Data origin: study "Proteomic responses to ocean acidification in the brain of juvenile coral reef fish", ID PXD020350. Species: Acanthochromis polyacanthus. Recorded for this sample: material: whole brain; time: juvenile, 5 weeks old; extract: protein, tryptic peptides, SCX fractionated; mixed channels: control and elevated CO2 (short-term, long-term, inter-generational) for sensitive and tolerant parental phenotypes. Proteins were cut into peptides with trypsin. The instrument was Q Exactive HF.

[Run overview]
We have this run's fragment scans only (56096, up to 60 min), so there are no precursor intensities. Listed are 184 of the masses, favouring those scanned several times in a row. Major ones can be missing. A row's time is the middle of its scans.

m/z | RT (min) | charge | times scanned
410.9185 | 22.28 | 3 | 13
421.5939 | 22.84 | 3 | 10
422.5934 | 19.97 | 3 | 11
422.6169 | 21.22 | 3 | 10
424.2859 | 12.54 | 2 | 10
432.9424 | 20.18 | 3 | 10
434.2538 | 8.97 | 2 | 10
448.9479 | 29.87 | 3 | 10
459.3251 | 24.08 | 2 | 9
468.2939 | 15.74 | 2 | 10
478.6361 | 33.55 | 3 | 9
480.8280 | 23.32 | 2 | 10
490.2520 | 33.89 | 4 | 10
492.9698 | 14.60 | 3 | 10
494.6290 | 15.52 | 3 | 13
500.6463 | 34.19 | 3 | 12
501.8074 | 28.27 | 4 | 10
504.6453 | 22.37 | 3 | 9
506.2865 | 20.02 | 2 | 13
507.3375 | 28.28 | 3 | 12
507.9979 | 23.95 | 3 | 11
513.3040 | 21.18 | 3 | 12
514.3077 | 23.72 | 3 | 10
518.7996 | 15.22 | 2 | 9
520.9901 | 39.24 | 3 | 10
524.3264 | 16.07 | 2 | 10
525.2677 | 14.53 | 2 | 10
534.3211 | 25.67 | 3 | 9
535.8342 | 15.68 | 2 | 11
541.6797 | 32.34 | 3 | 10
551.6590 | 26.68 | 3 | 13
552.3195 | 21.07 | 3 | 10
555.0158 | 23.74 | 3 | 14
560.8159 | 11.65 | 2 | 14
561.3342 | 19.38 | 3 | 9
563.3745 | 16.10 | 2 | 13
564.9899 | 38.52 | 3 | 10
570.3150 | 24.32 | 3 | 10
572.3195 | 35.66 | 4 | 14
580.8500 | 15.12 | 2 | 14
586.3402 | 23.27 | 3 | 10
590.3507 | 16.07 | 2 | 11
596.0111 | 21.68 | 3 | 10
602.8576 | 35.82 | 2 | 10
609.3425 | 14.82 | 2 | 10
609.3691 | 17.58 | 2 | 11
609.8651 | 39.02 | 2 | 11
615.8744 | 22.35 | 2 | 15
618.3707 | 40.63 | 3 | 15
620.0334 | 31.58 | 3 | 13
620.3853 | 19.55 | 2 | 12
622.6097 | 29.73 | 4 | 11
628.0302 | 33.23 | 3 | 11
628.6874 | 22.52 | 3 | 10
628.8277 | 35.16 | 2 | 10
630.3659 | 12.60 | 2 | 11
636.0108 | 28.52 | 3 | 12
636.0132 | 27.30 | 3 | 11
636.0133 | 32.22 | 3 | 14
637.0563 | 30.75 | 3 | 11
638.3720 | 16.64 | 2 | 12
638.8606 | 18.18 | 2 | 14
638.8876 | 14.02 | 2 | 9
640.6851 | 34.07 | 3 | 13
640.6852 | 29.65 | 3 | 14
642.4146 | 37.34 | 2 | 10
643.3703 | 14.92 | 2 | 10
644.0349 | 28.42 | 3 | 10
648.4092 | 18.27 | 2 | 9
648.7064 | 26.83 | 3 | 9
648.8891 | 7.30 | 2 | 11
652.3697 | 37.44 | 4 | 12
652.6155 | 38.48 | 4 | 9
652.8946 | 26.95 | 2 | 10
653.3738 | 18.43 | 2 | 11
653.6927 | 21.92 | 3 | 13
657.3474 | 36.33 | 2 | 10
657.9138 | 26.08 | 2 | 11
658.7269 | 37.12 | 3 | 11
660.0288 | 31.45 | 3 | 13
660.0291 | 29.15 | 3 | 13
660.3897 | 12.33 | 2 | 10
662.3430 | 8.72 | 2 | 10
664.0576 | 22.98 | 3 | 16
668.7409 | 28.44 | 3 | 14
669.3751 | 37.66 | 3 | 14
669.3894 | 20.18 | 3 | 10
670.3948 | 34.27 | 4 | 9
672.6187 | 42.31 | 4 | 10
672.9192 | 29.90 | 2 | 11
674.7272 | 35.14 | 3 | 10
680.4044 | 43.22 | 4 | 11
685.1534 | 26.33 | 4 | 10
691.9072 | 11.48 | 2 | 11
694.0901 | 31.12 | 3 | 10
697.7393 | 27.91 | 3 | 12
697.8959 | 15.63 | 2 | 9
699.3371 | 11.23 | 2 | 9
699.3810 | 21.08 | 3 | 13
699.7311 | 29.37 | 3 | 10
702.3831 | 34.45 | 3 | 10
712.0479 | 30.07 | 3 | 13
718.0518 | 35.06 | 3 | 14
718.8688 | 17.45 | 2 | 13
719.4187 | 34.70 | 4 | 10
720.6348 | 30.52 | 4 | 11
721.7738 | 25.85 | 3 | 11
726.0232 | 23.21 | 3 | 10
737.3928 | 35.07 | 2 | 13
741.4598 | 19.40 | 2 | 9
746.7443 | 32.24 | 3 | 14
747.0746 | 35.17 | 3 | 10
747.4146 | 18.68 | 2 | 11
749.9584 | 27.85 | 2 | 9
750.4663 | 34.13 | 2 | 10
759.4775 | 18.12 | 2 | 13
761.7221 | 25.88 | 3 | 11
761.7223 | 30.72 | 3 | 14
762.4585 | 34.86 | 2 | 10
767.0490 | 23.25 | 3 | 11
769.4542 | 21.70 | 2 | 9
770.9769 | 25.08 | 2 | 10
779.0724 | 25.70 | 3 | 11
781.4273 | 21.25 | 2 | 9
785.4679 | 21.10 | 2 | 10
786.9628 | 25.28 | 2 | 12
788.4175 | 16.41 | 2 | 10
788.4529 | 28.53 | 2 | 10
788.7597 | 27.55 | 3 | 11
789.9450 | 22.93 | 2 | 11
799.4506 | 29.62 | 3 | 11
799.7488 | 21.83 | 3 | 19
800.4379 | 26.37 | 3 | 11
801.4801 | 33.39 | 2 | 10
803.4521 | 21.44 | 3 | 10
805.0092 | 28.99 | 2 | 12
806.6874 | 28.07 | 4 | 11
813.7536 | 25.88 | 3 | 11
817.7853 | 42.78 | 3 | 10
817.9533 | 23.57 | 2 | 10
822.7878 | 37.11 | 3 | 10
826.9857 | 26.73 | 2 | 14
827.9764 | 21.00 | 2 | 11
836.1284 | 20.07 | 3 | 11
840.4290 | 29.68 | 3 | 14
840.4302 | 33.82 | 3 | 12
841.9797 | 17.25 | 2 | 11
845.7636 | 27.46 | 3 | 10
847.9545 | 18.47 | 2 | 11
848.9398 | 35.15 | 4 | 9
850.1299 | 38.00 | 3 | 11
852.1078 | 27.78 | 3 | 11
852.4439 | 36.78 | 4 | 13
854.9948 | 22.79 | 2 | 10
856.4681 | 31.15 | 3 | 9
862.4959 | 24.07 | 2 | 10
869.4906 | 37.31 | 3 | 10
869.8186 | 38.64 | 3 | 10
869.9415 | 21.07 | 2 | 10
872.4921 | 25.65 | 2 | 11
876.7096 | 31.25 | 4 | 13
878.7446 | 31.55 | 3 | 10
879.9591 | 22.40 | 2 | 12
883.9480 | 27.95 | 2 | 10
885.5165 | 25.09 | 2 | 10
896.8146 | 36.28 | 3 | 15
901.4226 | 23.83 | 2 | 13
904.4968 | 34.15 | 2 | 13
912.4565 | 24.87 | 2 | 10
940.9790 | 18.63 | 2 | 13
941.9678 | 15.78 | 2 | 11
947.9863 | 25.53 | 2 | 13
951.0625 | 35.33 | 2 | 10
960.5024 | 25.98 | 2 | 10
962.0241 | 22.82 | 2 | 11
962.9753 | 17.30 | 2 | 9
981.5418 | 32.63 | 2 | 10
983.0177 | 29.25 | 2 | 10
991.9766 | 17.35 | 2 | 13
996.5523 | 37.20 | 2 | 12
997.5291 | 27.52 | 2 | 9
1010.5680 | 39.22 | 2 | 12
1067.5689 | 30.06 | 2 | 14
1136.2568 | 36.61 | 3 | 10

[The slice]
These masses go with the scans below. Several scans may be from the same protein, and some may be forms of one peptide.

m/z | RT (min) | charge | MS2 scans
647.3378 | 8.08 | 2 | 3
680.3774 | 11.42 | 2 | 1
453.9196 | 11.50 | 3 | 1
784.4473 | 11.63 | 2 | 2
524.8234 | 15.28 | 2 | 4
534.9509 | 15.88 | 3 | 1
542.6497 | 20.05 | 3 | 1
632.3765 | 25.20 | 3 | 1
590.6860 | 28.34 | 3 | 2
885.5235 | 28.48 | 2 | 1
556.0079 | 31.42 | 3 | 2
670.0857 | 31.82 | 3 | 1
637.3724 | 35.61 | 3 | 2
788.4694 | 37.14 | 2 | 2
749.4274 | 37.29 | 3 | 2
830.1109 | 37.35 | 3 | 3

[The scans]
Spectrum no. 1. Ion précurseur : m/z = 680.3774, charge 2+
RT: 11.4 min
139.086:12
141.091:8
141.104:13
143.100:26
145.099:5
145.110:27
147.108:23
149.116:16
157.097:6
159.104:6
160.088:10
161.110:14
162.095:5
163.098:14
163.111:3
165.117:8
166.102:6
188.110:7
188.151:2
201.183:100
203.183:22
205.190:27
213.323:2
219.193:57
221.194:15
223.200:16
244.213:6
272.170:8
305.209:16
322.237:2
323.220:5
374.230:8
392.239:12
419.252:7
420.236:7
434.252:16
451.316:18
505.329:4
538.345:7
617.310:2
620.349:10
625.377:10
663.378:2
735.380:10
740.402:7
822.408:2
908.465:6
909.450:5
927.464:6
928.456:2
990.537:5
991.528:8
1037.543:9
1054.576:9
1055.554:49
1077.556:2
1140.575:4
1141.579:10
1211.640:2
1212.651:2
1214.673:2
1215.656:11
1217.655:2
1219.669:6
ID: [iTRAQ8plex]-SLDDSSK[iTRAQ8plex] (good)
Ion assignments:
305.21 → intact tag
392.24 → b(1)
451.32 → y(1)
505.33 → b(2)
538.35 → y(2)
620.35 → b(3)
625.38 → y(3)
735.38 → b(4)
740.40 → y(4)
822.41 → b(5)
909.45 → b(6)

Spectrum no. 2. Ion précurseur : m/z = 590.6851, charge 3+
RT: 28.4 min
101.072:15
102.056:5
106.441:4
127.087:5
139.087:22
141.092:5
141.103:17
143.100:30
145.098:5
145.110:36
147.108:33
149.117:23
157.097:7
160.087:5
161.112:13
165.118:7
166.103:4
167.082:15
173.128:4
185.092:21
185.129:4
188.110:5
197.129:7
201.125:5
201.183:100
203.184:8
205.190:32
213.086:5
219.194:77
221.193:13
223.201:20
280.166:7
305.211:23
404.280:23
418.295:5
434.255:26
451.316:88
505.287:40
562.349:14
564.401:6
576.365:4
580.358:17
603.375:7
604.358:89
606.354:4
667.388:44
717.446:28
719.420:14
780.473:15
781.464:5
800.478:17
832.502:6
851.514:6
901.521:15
ID: [iTRAQ8plex]-EAVLTTALSEK[iTRAQ8plex] (firm)
Ion assignments:
102.06 → imm E
305.21 → intact tag
434.26 → b(1)
451.32 → y(1)
505.29 → b(2)
562.35 → y(2)-H2O
576.37 → a(3)
580.36 → y(2)
604.36 → b(3)
667.39 → y(3)
717.45 → b(4)
780.47 → y(4)
800.48 → b(5)-H2O
851.51 → y(5)
901.52 → b(6)-H2O

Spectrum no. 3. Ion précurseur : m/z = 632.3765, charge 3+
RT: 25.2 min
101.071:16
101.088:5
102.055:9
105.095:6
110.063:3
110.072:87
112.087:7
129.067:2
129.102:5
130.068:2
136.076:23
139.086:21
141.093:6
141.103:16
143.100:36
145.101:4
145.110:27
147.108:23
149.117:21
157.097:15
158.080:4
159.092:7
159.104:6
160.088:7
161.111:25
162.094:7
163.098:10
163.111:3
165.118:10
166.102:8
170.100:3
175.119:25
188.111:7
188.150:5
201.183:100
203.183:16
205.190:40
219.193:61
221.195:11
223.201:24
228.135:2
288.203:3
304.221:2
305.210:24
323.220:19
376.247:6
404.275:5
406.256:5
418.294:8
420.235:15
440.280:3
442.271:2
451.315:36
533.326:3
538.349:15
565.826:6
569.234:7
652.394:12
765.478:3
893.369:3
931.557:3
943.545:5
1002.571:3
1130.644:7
ID: [iTRAQ8plex]-LRDLEAQLNSK[iTRAQ8plex] (good)
Ion assignments:
101.07 → imm Q
102.06 → imm E
112.09 → imm R-NH3
305.21 → intact tag
418.29 → b(1)
451.32 → y(1)
538.35 → y(2)
565.83 → b(7)(2+)
652.39 → y(3)
765.48 → y(4)
931.56 → b(5)
1002.57 → b(6)
1130.64 → b(7)

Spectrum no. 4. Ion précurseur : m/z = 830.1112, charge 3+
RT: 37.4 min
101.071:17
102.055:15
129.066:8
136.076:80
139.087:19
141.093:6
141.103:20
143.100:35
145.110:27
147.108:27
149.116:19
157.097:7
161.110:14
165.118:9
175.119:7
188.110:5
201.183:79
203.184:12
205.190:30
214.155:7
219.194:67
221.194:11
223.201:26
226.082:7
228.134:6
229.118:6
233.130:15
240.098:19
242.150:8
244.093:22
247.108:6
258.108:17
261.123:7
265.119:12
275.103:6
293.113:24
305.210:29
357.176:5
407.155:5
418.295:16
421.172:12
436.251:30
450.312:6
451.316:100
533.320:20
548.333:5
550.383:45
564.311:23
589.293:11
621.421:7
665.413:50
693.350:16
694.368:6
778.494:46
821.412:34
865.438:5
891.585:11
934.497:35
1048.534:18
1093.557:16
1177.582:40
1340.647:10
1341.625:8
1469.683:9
ID: [iTRAQ8plex]-MQEQLNEYEQLLDVK[iTRAQ8plex] (firm)
Ion assignments:
101.07 → imm Q
102.06 → imm E
136.08 → imm Y
214.16 → QL-CO internal
226.08 → NE-H2O internal
228.13 → LN internal
229.12 → LD internal
240.10 → QE-H2O internal
242.15 → QL internal
244.09 → NE internal
258.11 → QE internal
265.12 → EY-CO internal
275.10 → EY-H2O internal
293.11 → EY internal
305.21 → intact tag
357.18 → LNE internal
407.16 → NEY internal
421.17 → YEQ internal
436.25 → b(1)
451.32 → y(1)
550.38 → y(2)
564.31 → b(2)
665.41 → y(3)
693.35 → b(3)
778.49 → y(4)
821.41 → b(4)
891.59 → y(5)
934.50 → b(5)
1048.53 → b(6)
1177.58 → b(7)
1340.65 → b(8)
1469.68 → b(9)

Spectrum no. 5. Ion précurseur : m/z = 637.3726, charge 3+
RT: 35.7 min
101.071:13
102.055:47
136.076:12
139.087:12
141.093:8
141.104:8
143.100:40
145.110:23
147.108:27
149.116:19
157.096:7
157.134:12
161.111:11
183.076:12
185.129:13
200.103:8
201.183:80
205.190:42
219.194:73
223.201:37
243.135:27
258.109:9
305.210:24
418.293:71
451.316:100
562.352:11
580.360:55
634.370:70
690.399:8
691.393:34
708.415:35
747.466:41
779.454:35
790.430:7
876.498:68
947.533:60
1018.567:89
ID: [iTRAQ8plex]-ISELEAALAQEK[iTRAQ8plex] (firm)
Ion assignments:
101.07 → imm Q
102.06 → imm E
157.13 → AL-CO internal
185.13 → AL internal
200.10 → AQ internal
243.14 → EL internal
258.11 → QE internal
305.21 → intact tag
418.29 → b(1)
451.32 → y(1)
562.35 → y(2)-H2O
580.36 → y(2)
634.37 → b(3)
690.40 → y(3)-H2O
691.39 → y(3)-NH3
708.42 → y(3)
779.45 → y(4)
876.50 → b(5)
947.53 → b(6)
1018.57 → b(7)

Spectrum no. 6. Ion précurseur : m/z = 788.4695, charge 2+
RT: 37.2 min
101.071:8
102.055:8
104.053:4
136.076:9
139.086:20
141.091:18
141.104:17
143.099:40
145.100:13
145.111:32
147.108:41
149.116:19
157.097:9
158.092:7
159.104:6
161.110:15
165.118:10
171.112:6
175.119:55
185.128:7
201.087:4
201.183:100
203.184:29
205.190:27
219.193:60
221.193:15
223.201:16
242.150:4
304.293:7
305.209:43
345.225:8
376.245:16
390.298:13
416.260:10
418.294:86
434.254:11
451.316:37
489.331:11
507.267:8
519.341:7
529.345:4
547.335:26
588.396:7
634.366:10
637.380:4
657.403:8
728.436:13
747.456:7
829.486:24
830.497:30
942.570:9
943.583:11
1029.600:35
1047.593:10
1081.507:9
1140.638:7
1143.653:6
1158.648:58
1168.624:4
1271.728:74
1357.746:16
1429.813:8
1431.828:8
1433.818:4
ID: [iTRAQ8plex]-IESLTAQLAGLR (firm)
Ion assignments:
101.07 → imm Q
102.06 → imm E
158.09 → y(1)-NH3
171.11 → GL internal
175.12 → y(1)
185.13 → LA internal
242.15 → QL internal
305.21 → intact tag
345.23 → y(3)
390.30 → a(1)
416.26 → y(4)
418.29 → b(1)
519.34 → a(2)
529.35 → y(5)
547.34 → b(2)
634.37 → b(3)
657.40 → y(6)
728.44 → y(7)
747.46 → b(4)
829.49 → y(8)
830.50 → b(5)-H2O
942.57 → y(9)
1029.60 → y(10)
1047.59 → b(7)
1140.64 → y(11)-H2O
1143.65 → b(8)-NH3
1158.65 → y(11)
1271.73 → b(10)-NH3

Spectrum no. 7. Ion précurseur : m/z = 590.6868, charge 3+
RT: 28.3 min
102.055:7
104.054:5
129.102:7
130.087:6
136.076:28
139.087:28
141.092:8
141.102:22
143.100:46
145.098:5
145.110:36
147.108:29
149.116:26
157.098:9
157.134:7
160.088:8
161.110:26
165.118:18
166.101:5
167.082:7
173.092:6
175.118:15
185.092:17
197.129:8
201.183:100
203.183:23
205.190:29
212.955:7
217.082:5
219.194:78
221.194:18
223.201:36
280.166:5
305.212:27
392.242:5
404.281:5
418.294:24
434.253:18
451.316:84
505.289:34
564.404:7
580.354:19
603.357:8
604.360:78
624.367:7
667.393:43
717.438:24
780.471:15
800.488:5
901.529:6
The same precursor as scan 2 and at about the same time. Shared peaks include that scan's b(1), b(2), b(3), b(4), y(1), y(2), y(3) and y(4).
ID: [iTRAQ8plex]-EAVLTTALSEK[iTRAQ8plex] (firm)
Ion assignments:
102.06 → imm E
305.21 → intact tag
434.25 → b(1)
451.32 → y(1)
505.29 → b(2)
580.35 → y(2)
604.36 → b(3)
624.37 → y(9)-H2O(2+)
667.39 → y(3)
717.44 → b(4)
780.47 → y(4)
800.49 → b(5)-H2O
901.53 → b(6)-H2O

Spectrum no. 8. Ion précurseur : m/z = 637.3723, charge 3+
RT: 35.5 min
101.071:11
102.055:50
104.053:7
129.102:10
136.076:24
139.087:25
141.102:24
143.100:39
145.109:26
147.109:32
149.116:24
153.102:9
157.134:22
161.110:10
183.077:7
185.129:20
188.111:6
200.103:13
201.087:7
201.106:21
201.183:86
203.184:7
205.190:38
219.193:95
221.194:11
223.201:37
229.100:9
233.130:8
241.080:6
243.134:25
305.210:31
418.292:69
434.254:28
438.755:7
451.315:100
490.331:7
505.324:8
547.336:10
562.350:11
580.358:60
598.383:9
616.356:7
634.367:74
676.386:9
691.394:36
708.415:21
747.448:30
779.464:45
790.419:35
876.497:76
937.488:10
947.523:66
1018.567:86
Same precursor as scan 5 and at about the same time. Recurring here: scan 5's b(1), b(3), b(5), b(6), b(7), y(1), y(2) and y(3).
ID: [iTRAQ8plex]-ISELEAALAQEK[iTRAQ8plex] (firm)
Ion assignments:
101.07 → imm Q
102.06 → imm E
157.13 → AL-CO internal
183.08 → EA-H2O internal
185.13 → AL internal
200.10 → AQ internal
201.09 → EA internal
243.13 → EL internal
305.21 → intact tag
418.29 → b(1)
451.32 → y(1)
505.32 → b(2)
562.35 → y(2)-H2O
580.36 → y(2)
616.36 → b(3)-H2O
634.37 → b(3)
691.39 → y(3)-NH3
708.42 → y(3)
747.45 → b(4)
876.50 → b(5)
947.52 → b(6)
1018.57 → b(7)

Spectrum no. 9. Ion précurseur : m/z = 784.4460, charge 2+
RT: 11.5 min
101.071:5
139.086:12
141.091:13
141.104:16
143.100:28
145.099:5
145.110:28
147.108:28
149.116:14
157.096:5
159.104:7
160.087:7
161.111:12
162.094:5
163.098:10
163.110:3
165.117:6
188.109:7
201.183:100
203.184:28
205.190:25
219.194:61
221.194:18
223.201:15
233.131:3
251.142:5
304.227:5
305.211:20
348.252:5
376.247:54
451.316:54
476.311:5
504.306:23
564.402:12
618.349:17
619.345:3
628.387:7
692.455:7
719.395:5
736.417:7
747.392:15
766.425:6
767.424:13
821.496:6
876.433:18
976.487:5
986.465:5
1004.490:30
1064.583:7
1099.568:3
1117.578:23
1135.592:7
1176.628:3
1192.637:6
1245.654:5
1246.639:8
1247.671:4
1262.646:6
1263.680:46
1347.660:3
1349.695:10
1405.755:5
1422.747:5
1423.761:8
ID: [iTRAQ8plex]-AQNEEQIK[iTRAQ8plex] (firm)
Ion assignments:
101.07 → imm Q
305.21 → intact tag
348.25 → a(1)
376.25 → b(1)
451.32 → y(1)
476.31 → a(2)
504.31 → b(2)
564.40 → y(2)
618.35 → b(3)
692.46 → y(3)
719.40 → a(4)
747.39 → b(4)
821.50 → y(4)
876.43 → b(5)
1004.49 → b(6)
1064.58 → y(6)
1099.57 → b(7)-H2O
1117.58 → b(7)
1192.64 → y(7)

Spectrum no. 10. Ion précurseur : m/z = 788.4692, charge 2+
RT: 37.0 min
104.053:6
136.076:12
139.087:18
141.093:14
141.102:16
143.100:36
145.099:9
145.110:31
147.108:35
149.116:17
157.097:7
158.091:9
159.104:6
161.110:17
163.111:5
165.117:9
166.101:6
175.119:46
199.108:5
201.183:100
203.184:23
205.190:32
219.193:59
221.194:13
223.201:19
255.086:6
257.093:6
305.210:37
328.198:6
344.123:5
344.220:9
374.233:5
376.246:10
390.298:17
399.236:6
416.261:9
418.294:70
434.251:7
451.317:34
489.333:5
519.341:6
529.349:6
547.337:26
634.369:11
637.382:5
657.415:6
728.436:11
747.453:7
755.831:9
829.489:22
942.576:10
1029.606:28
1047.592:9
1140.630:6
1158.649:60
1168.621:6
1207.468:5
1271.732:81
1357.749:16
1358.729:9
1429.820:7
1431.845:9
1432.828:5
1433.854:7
The same precursor as scan 6 and at about the same time. Recurring here: scan 6's y(4), y(5), y(6), y(7), y(8), y(9), y(10) and y(11).
ID: [iTRAQ8plex]-IESLTAQLAGLR (firm)
Ion assignments:
158.09 → y(1)-NH3
175.12 → y(1)
305.21 → intact tag
328.20 → y(3)-NH3
390.30 → a(1)
399.24 → y(4)-NH3
416.26 → y(4)
418.29 → b(1)
519.34 → a(2)
529.35 → y(5)
547.34 → b(2)
634.37 → b(3)
657.42 → y(6)
728.44 → y(7)
747.45 → b(4)
829.49 → y(8)
942.58 → y(9)
1029.61 → y(10)
1047.59 → b(7)
1140.63 → y(11)-H2O
1158.65 → y(11)
1271.73 → b(10)-NH3

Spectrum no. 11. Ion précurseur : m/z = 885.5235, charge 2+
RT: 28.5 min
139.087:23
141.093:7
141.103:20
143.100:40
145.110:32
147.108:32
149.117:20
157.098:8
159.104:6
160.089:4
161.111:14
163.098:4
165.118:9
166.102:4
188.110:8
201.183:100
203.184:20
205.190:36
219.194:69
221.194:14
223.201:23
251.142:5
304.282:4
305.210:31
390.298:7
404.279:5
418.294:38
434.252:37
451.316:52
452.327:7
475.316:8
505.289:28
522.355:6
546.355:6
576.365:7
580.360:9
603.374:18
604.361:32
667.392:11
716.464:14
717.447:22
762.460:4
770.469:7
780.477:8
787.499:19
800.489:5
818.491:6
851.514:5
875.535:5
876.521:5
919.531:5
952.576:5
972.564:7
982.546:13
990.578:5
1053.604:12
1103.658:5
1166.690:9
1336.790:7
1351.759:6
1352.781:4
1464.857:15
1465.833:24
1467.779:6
The same neutral mass as scan 2, at another charge and at about the same time. Shared peaks include scan 2's b(2), b(3), b(4), y(1), y(2), y(3), y(4) and y(5).
ID: [iTRAQ8plex]-EAVLTTALSEK[iTRAQ8plex] (firm)
Ion assignments:
305.21 → intact tag
434.25 → b(1)
451.32 → y(1)
505.29 → b(2)
576.37 → a(3)
580.36 → y(2)
604.36 → b(3)
667.39 → y(3)
717.45 → b(4)
762.46 → y(4)-H2O
780.48 → y(4)
800.49 → b(5)-H2O
818.49 → b(5)
851.51 → y(5)
876.52 → precursor-H2O(2+)
919.53 → b(6)
972.56 → b(7)-H2O
990.58 → b(7)
1053.60 → y(7)
1103.66 → b(8)
1166.69 → y(8)
1336.79 → y(10)
Likely co-fragmented peptide: [iTRAQ8plex]-IGQLAPDFTAK[iTRAQ8plex]/2 at m/z 885.03, with b(2) 475.32, y(2) 522.36, b(3) 603.37, b(4) 716.46, y(4) 770.47, b(5) 787.50, y(6) 982.55

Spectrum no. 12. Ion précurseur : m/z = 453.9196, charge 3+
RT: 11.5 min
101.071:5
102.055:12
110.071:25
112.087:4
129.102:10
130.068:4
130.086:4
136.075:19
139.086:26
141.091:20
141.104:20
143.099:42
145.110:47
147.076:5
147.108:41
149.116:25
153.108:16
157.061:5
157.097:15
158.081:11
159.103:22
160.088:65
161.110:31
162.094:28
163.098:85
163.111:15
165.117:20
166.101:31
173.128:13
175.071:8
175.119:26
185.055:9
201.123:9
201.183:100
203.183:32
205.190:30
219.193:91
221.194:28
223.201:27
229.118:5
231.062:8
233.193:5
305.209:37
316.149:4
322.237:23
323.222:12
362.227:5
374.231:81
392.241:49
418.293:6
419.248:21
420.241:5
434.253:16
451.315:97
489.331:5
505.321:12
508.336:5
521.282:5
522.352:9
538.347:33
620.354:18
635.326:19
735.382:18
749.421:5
Same neutral mass as scan 1, at another charge and at about the same time. Recurring here: that scan's b(1), b(2), b(3), b(4), y(1) and y(2).
ID: [iTRAQ8plex]-SLDDSSK[iTRAQ8plex] (good)
Ion assignments:
305.21 → intact tag
392.24 → b(1)
451.32 → y(1)
505.32 → b(2)
538.35 → y(2)
620.35 → b(3)
735.38 → b(4)

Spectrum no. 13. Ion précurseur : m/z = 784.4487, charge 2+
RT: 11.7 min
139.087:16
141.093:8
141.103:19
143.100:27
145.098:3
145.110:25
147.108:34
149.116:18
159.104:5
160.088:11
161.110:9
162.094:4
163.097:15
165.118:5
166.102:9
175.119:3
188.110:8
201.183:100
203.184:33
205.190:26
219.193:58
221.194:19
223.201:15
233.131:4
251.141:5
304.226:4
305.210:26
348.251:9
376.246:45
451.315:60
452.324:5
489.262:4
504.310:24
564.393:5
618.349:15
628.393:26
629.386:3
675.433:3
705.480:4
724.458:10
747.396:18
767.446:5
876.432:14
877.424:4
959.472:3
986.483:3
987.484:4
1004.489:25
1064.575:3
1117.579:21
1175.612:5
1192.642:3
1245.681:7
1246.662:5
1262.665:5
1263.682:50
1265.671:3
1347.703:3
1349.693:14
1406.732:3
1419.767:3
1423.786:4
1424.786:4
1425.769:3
Same precursor as scan 9 and at about the same time. The peaks in common include that scan's b(4), b(5), b(6), b(7), y(1), y(2), y(6) and y(7).
ID: [iTRAQ8plex]-AQNEEQIK[iTRAQ8plex] (firm)
Ion assignments:
305.21 → intact tag
348.25 → a(1)
376.25 → b(1)
451.32 → y(1)
504.31 → b(2)
564.39 → y(2)
618.35 → b(3)
675.43 → y(3)-NH3
747.40 → b(4)
876.43 → b(5)
986.48 → b(6)-H2O
987.48 → b(6)-NH3
1004.49 → b(6)
1064.58 → y(6)
1117.58 → b(7)
1175.61 → y(7)-NH3
1192.64 → y(7)

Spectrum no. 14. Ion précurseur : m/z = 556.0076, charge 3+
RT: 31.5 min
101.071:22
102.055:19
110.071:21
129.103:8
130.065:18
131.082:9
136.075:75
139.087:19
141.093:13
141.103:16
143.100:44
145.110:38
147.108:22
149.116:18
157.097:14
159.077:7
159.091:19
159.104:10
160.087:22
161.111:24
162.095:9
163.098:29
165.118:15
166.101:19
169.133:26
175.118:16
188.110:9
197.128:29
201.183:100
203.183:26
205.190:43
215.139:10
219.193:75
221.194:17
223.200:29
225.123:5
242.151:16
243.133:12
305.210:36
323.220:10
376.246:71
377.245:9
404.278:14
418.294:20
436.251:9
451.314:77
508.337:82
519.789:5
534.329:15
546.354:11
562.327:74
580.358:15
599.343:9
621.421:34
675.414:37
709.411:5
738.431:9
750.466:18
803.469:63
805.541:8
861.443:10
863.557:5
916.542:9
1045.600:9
ID: [iTRAQ8plex]-AWLQIELGK[iTRAQ8plex] (firm)
Ion assignments:
101.07 → imm Q
102.06 → imm E
159.09 → imm W
305.21 → intact tag
376.25 → b(1)
451.31 → y(1)
508.34 → y(2)
534.33 → a(2)
562.33 → b(2)
621.42 → y(3)
675.41 → b(3)
750.47 → y(4)
803.47 → b(4)
863.56 → y(5)
916.54 → b(5)
1045.60 → b(6)

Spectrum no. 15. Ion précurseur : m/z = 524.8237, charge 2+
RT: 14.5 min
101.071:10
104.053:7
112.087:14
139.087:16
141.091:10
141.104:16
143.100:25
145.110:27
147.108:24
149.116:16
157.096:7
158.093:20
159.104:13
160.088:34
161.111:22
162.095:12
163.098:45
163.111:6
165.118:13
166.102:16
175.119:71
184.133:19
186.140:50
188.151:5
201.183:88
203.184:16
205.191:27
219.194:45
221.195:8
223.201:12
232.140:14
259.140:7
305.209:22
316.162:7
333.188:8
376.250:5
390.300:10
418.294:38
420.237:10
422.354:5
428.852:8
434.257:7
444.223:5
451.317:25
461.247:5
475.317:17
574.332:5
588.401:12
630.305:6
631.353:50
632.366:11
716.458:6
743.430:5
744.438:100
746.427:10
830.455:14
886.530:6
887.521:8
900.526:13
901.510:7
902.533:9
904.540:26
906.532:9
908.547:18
ID: [iTRAQ8plex]-LGLQGTR (firm)
Ion assignments:
101.07 → imm Q
112.09 → imm R-NH3
158.09 → y(1)-NH3
175.12 → y(1)
259.14 → y(2)-NH3
316.16 → y(3)-NH3
333.19 → y(3)
390.30 → a(1)
418.29 → b(1)
444.22 → y(4)-NH3
461.25 → y(4)
475.32 → b(2)
574.33 → y(5)
588.40 → b(3)
631.35 → y(6)
716.46 → b(4)

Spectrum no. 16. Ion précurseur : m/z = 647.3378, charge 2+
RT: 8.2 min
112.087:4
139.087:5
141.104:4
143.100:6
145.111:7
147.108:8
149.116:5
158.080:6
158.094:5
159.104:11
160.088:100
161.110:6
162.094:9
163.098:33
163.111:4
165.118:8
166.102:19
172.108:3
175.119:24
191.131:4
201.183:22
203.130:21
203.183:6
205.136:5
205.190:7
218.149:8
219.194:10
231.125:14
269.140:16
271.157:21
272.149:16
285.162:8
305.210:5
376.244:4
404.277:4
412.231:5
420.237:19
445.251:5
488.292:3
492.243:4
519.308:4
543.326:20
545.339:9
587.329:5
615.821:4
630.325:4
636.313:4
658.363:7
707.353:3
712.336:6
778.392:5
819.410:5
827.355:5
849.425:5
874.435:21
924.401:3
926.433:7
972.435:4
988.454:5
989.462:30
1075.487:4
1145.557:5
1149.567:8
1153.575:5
ID: [iTRAQ8plex]-DSEAAAAQAR (firm)
Ion assignments:
112.09 → imm R-NH3
158.09 → y(1)-NH3
175.12 → y(1)
305.21 → intact tag
420.24 → b(1)
445.25 → y(4)
587.33 → y(6)
636.31 → b(3)
658.36 → y(7)
707.35 → b(4)
778.39 → b(5)
849.43 → b(6)
874.44 → y(9)

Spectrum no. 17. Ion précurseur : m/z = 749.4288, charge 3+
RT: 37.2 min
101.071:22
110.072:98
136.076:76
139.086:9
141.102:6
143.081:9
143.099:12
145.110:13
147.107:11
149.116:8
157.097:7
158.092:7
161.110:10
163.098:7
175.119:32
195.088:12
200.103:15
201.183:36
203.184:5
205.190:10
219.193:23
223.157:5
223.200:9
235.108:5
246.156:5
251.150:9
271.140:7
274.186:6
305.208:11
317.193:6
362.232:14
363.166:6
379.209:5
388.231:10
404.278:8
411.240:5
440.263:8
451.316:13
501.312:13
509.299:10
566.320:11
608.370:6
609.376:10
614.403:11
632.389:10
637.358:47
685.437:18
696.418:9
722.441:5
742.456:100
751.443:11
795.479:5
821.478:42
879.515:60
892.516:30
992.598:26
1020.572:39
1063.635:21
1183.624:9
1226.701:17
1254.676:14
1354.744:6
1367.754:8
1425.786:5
ID: [iTRAQ8plex]-GFGALAAQYALHGALLAAAR (firm)
Ion assignments:
101.07 → imm Q
110.07 → imm H
136.08 → imm Y
143.08 → AA internal
158.09 → y(1)-NH3
175.12 → y(1)
195.09 → HG internal
200.10 → AQ internal
223.16 → LH-CO internal
235.11 → YA internal
246.16 → y(2)
251.15 → LH internal
271.14 → AAQ internal
317.19 → y(3)
362.23 → b(1)
363.17 → AQY internal
379.21 → ALHG internal
388.23 → y(4)
440.26 → y(9)(2+)
501.31 → y(5)
509.30 → b(2)
566.32 → b(3)
614.40 → y(6)
637.36 → b(4)
685.44 → y(7)
742.46 → y(8)
821.48 → b(6)
879.52 → y(9)
892.52 → b(7)
992.60 → y(10)
1020.57 → b(8)
1063.64 → y(11)
1183.62 → b(9)
1226.70 → y(12)
1254.68 → b(10)
1354.74 → y(13)
1367.75 → b(11)
1425.79 → y(14)

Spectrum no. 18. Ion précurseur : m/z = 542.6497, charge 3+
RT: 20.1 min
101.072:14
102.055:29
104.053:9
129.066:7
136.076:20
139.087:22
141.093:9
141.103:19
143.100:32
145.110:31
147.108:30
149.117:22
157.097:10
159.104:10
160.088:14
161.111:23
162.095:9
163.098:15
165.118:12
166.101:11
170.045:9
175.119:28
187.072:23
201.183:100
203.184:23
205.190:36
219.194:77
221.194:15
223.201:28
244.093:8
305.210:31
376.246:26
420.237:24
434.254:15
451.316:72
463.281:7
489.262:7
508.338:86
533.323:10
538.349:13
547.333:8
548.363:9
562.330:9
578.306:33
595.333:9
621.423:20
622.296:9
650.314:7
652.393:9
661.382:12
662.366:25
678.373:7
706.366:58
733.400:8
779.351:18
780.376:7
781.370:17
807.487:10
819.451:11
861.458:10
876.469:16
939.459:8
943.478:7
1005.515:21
Compared with scan 3, this peptide measures about 269.18 Da lighter. Recurring here: scan 3's y(1), y(2) and y(3). Shifted by that mass: scan 3's b(5) to 662.37 (b(3) here), b(6) to 733.40 (b(4) here), b(7) to 861.46 (b(5) here).
ID: [iTRAQ8plex]-DLEAQLNSK[iTRAQ8plex] (good)
Ion assignments:
101.07 → imm Q
102.06 → imm E
305.21 → intact tag
420.24 → b(1)
451.32 → y(1)
533.32 → b(2)
538.35 → y(2)
595.33 → y(8)-NH3(2+)
652.39 → y(3)
662.37 → b(3)
733.40 → b(4)
861.46 → b(5)

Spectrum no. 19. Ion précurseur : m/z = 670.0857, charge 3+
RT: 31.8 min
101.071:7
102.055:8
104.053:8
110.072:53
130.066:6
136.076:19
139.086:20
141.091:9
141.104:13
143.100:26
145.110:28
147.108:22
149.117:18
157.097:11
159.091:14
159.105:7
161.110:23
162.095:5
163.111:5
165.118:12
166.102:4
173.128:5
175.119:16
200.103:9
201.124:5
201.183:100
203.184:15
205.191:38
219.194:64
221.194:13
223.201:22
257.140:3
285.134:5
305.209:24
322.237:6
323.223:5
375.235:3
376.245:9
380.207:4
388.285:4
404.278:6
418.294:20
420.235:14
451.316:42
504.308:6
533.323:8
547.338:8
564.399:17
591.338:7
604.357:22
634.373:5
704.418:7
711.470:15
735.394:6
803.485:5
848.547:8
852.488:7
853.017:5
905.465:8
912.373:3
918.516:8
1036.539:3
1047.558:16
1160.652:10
ID: [iTRAQ8plex]-IESLTAQLAGLRK[iTRAQ8plex] (tentative)
Ion assignments:
101.07 → imm Q
102.06 → imm E
305.21 → intact tag
418.29 → b(1)
451.32 → y(1)
547.34 → b(2)
634.37 → b(3)
848.55 → y(5)

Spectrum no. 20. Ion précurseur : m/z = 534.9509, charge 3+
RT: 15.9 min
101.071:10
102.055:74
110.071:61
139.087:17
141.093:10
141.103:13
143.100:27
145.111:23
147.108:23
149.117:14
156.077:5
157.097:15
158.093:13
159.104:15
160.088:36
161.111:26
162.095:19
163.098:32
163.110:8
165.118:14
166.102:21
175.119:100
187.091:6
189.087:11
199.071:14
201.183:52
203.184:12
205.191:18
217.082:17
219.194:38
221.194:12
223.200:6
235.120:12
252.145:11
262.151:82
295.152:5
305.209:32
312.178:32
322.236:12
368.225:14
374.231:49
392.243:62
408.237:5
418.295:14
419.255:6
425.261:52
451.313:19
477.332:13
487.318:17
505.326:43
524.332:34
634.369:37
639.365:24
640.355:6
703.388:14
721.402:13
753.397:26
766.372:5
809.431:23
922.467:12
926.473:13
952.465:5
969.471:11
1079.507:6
ID: [iTRAQ8plex]-SLESENDVLHR (firm)
Ion assignments:
102.06 → imm E
110.07 → imm H
158.09 → y(1)-NH3
175.12 → y(1)
295.15 → y(2)-NH3
305.21 → intact tag
312.18 → y(2)
392.24 → b(1)
408.24 → y(3)-NH3
425.26 → y(3)
477.33 → a(2)
487.32 → b(2)-H2O
505.33 → b(2)
524.33 → y(4)
634.37 → b(3)
703.39 → b(4)-H2O
721.40 → b(4)
753.40 → y(6)
969.47 → y(8)
1079.51 → b(7)

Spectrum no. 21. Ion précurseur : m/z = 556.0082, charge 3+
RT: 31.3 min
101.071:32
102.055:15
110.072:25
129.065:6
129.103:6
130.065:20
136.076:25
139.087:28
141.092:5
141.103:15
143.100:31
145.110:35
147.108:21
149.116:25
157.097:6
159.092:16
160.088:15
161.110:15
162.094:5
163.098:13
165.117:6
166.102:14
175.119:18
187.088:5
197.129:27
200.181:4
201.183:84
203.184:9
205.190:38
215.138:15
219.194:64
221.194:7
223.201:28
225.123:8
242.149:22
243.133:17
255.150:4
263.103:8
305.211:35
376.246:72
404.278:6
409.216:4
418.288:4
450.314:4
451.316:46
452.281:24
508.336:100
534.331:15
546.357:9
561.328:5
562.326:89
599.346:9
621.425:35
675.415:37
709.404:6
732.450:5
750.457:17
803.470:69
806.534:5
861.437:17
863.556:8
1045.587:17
The same precursor as scan 14 and at about the same time. The peaks in common include scan 14's b(3), b(4), b(6), y(1), y(2), y(3), y(4) and y(5).
ID: [iTRAQ8plex]-AWLQIELGK[iTRAQ8plex] (firm)
Ion assignments:
101.07 → imm Q
102.06 → imm E
159.09 → imm W
305.21 → intact tag
376.25 → b(1)
451.32 → y(1)
508.34 → y(2)
534.33 → a(2)
562.33 → b(2)
621.43 → y(3)
675.42 → b(3)
732.45 → y(4)-H2O
750.46 → y(4)
803.47 → b(4)
863.56 → y(5)
1045.59 → b(6)

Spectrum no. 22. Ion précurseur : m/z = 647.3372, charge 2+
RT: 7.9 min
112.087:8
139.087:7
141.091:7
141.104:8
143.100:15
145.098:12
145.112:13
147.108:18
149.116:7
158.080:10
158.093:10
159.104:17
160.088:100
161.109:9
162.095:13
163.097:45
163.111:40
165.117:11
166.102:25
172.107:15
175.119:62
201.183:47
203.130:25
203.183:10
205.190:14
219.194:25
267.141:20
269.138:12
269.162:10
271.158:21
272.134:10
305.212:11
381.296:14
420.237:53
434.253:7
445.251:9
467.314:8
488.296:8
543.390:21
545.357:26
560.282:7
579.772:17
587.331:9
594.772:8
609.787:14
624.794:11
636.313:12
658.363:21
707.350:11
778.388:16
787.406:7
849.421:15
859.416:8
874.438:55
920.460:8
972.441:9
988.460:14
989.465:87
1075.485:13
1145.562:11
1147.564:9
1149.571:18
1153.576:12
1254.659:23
The same precursor as scan 16 and at about the same time. Recurring here: that scan's b(4), b(5), b(6), y(1), y(4), y(6), y(7) and y(9).
ID: [iTRAQ8plex]-DSEAAAAQAR (firm)
Ion assignments:
112.09 → imm R-NH3
158.09 → y(1)-NH3
175.12 → y(1)
305.21 → intact tag
420.24 → b(1)
445.25 → y(4)
587.33 → y(6)
636.31 → b(3)
658.36 → y(7)
707.35 → b(4)
778.39 → b(5)
787.41 → y(8)
849.42 → b(6)
874.44 → y(9)
920.46 → b(7)

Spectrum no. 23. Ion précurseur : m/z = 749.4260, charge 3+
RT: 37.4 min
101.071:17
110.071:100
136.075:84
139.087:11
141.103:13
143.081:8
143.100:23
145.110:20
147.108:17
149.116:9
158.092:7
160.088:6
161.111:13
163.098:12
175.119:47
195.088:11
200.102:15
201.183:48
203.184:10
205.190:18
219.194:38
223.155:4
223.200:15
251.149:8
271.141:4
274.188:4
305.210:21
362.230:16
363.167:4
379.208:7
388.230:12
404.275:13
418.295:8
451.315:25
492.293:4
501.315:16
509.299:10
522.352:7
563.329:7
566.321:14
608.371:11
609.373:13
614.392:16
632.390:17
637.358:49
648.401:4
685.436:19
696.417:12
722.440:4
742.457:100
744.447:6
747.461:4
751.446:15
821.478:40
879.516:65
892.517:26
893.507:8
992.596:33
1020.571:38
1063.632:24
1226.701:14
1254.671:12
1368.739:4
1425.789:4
The same precursor as scan 17 and at about the same time. Recurring here: scan 17's y(6), y(7), y(8), y(9), y(10), y(11), y(12) and y(14).
ID: [iTRAQ8plex]-GFGALAAQYALHGALLAAAR (firm)
Ion assignments:
101.07 → imm Q
110.07 → imm H
136.08 → imm Y
143.08 → AA internal
158.09 → y(1)-NH3
175.12 → y(1)
195.09 → HG internal
200.10 → AQ internal
223.16 → LH-CO internal
251.15 → LH internal
271.14 → AAQ internal
305.21 → intact tag
362.23 → b(1)
363.17 → AQY internal
379.21 → ALHG internal
388.23 → y(4)
501.32 → y(5)
509.30 → b(2)
566.32 → b(3)
614.39 → y(6)
637.36 → b(4)
685.44 → y(7)
742.46 → y(8)
821.48 → b(6)
879.52 → y(9)
892.52 → b(7)
992.60 → y(10)
1020.57 → b(8)
1063.63 → y(11)
1226.70 → y(12)
1254.67 → b(10)
1425.79 → y(14)

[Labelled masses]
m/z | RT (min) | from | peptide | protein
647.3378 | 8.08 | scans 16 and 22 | [iTRAQ8plex]-DSEAAAAQAR | Lamin B1 (A0A3Q1GBL5)
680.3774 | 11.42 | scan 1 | [iTRAQ8plex]-SLDDSSK[iTRAQ8plex] | Lamin B1 (A0A3Q1GBL5)
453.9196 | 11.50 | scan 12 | [iTRAQ8plex]-SLDDSSK[iTRAQ8plex] | Lamin B1 (A0A3Q1GBL5)
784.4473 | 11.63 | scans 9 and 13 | [iTRAQ8plex]-AQNEEQIK[iTRAQ8plex] | Lamin B1 (A0A3Q1GBL5)
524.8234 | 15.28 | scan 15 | [iTRAQ8plex]-LGLQGTR | Solute carrier family 25 member 46 (A0A3Q1G285)
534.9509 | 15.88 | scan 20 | [iTRAQ8plex]-SLESENDVLHR | Lamin B1 (A0A3Q1GBL5)
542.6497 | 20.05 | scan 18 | [iTRAQ8plex]-DLEAQLNSK[iTRAQ8plex] | Lamin B1 (A0A3Q1GBL5)
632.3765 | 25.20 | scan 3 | [iTRAQ8plex]-LRDLEAQLNSK[iTRAQ8plex] | Lamin B1 (A0A3Q1GBL5)
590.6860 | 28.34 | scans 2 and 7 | [iTRAQ8plex]-EAVLTTALSEK[iTRAQ8plex] | Lamin B1 (A0A3Q1GBL5)
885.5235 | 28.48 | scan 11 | [iTRAQ8plex]-EAVLTTALSEK[iTRAQ8plex] | Lamin B1 (A0A3Q1GBL5)
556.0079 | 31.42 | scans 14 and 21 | [iTRAQ8plex]-AWLQIELGK[iTRAQ8plex] | Lamin B1 (A0A3Q1GBL5)
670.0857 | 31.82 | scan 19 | [iTRAQ8plex]-IESLTAQLAGLRK[iTRAQ8plex] (only a guess) | Lamin B1 (A0A3Q1GBL5), if the peptide is right
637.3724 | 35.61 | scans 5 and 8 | [iTRAQ8plex]-ISELEAALAQEK[iTRAQ8plex] | Lamin B1 (A0A3Q1GBL5)
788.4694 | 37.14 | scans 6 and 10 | [iTRAQ8plex]-IESLTAQLAGLR | Lamin B1 (A0A3Q1GBL5)
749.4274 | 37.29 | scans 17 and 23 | [iTRAQ8plex]-GFGALAAQYALHGALLAAAR | Solute carrier family 25 member 46 (A0A3Q1G285)
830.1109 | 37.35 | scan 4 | [iTRAQ8plex]-MQEQLNEYEQLLDVK[iTRAQ8plex] | Lamin B1 (A0A3Q1GBL5)

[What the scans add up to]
- Scans 1, 2, 3, 4, 5, 6, 7, 8, 9, 10, 11, 12, 13, 14, 16, 18, 20, 21 and 22: 11 peptides of Lamin B1 (A0A3Q1GBL5). These scans cover residues 51-61, 91-97, 100-108, 124-155, 250-257, 299-310, 320-331 and 352-366 of its 580 residues. Scan 19 may belong here too.
- Scans 15, 17 and 23: 2 peptides of Solute carrier family 25 member 46 (A0A3Q1G285). These scans cover residues 315-321 and 370-389 of its 401 residues.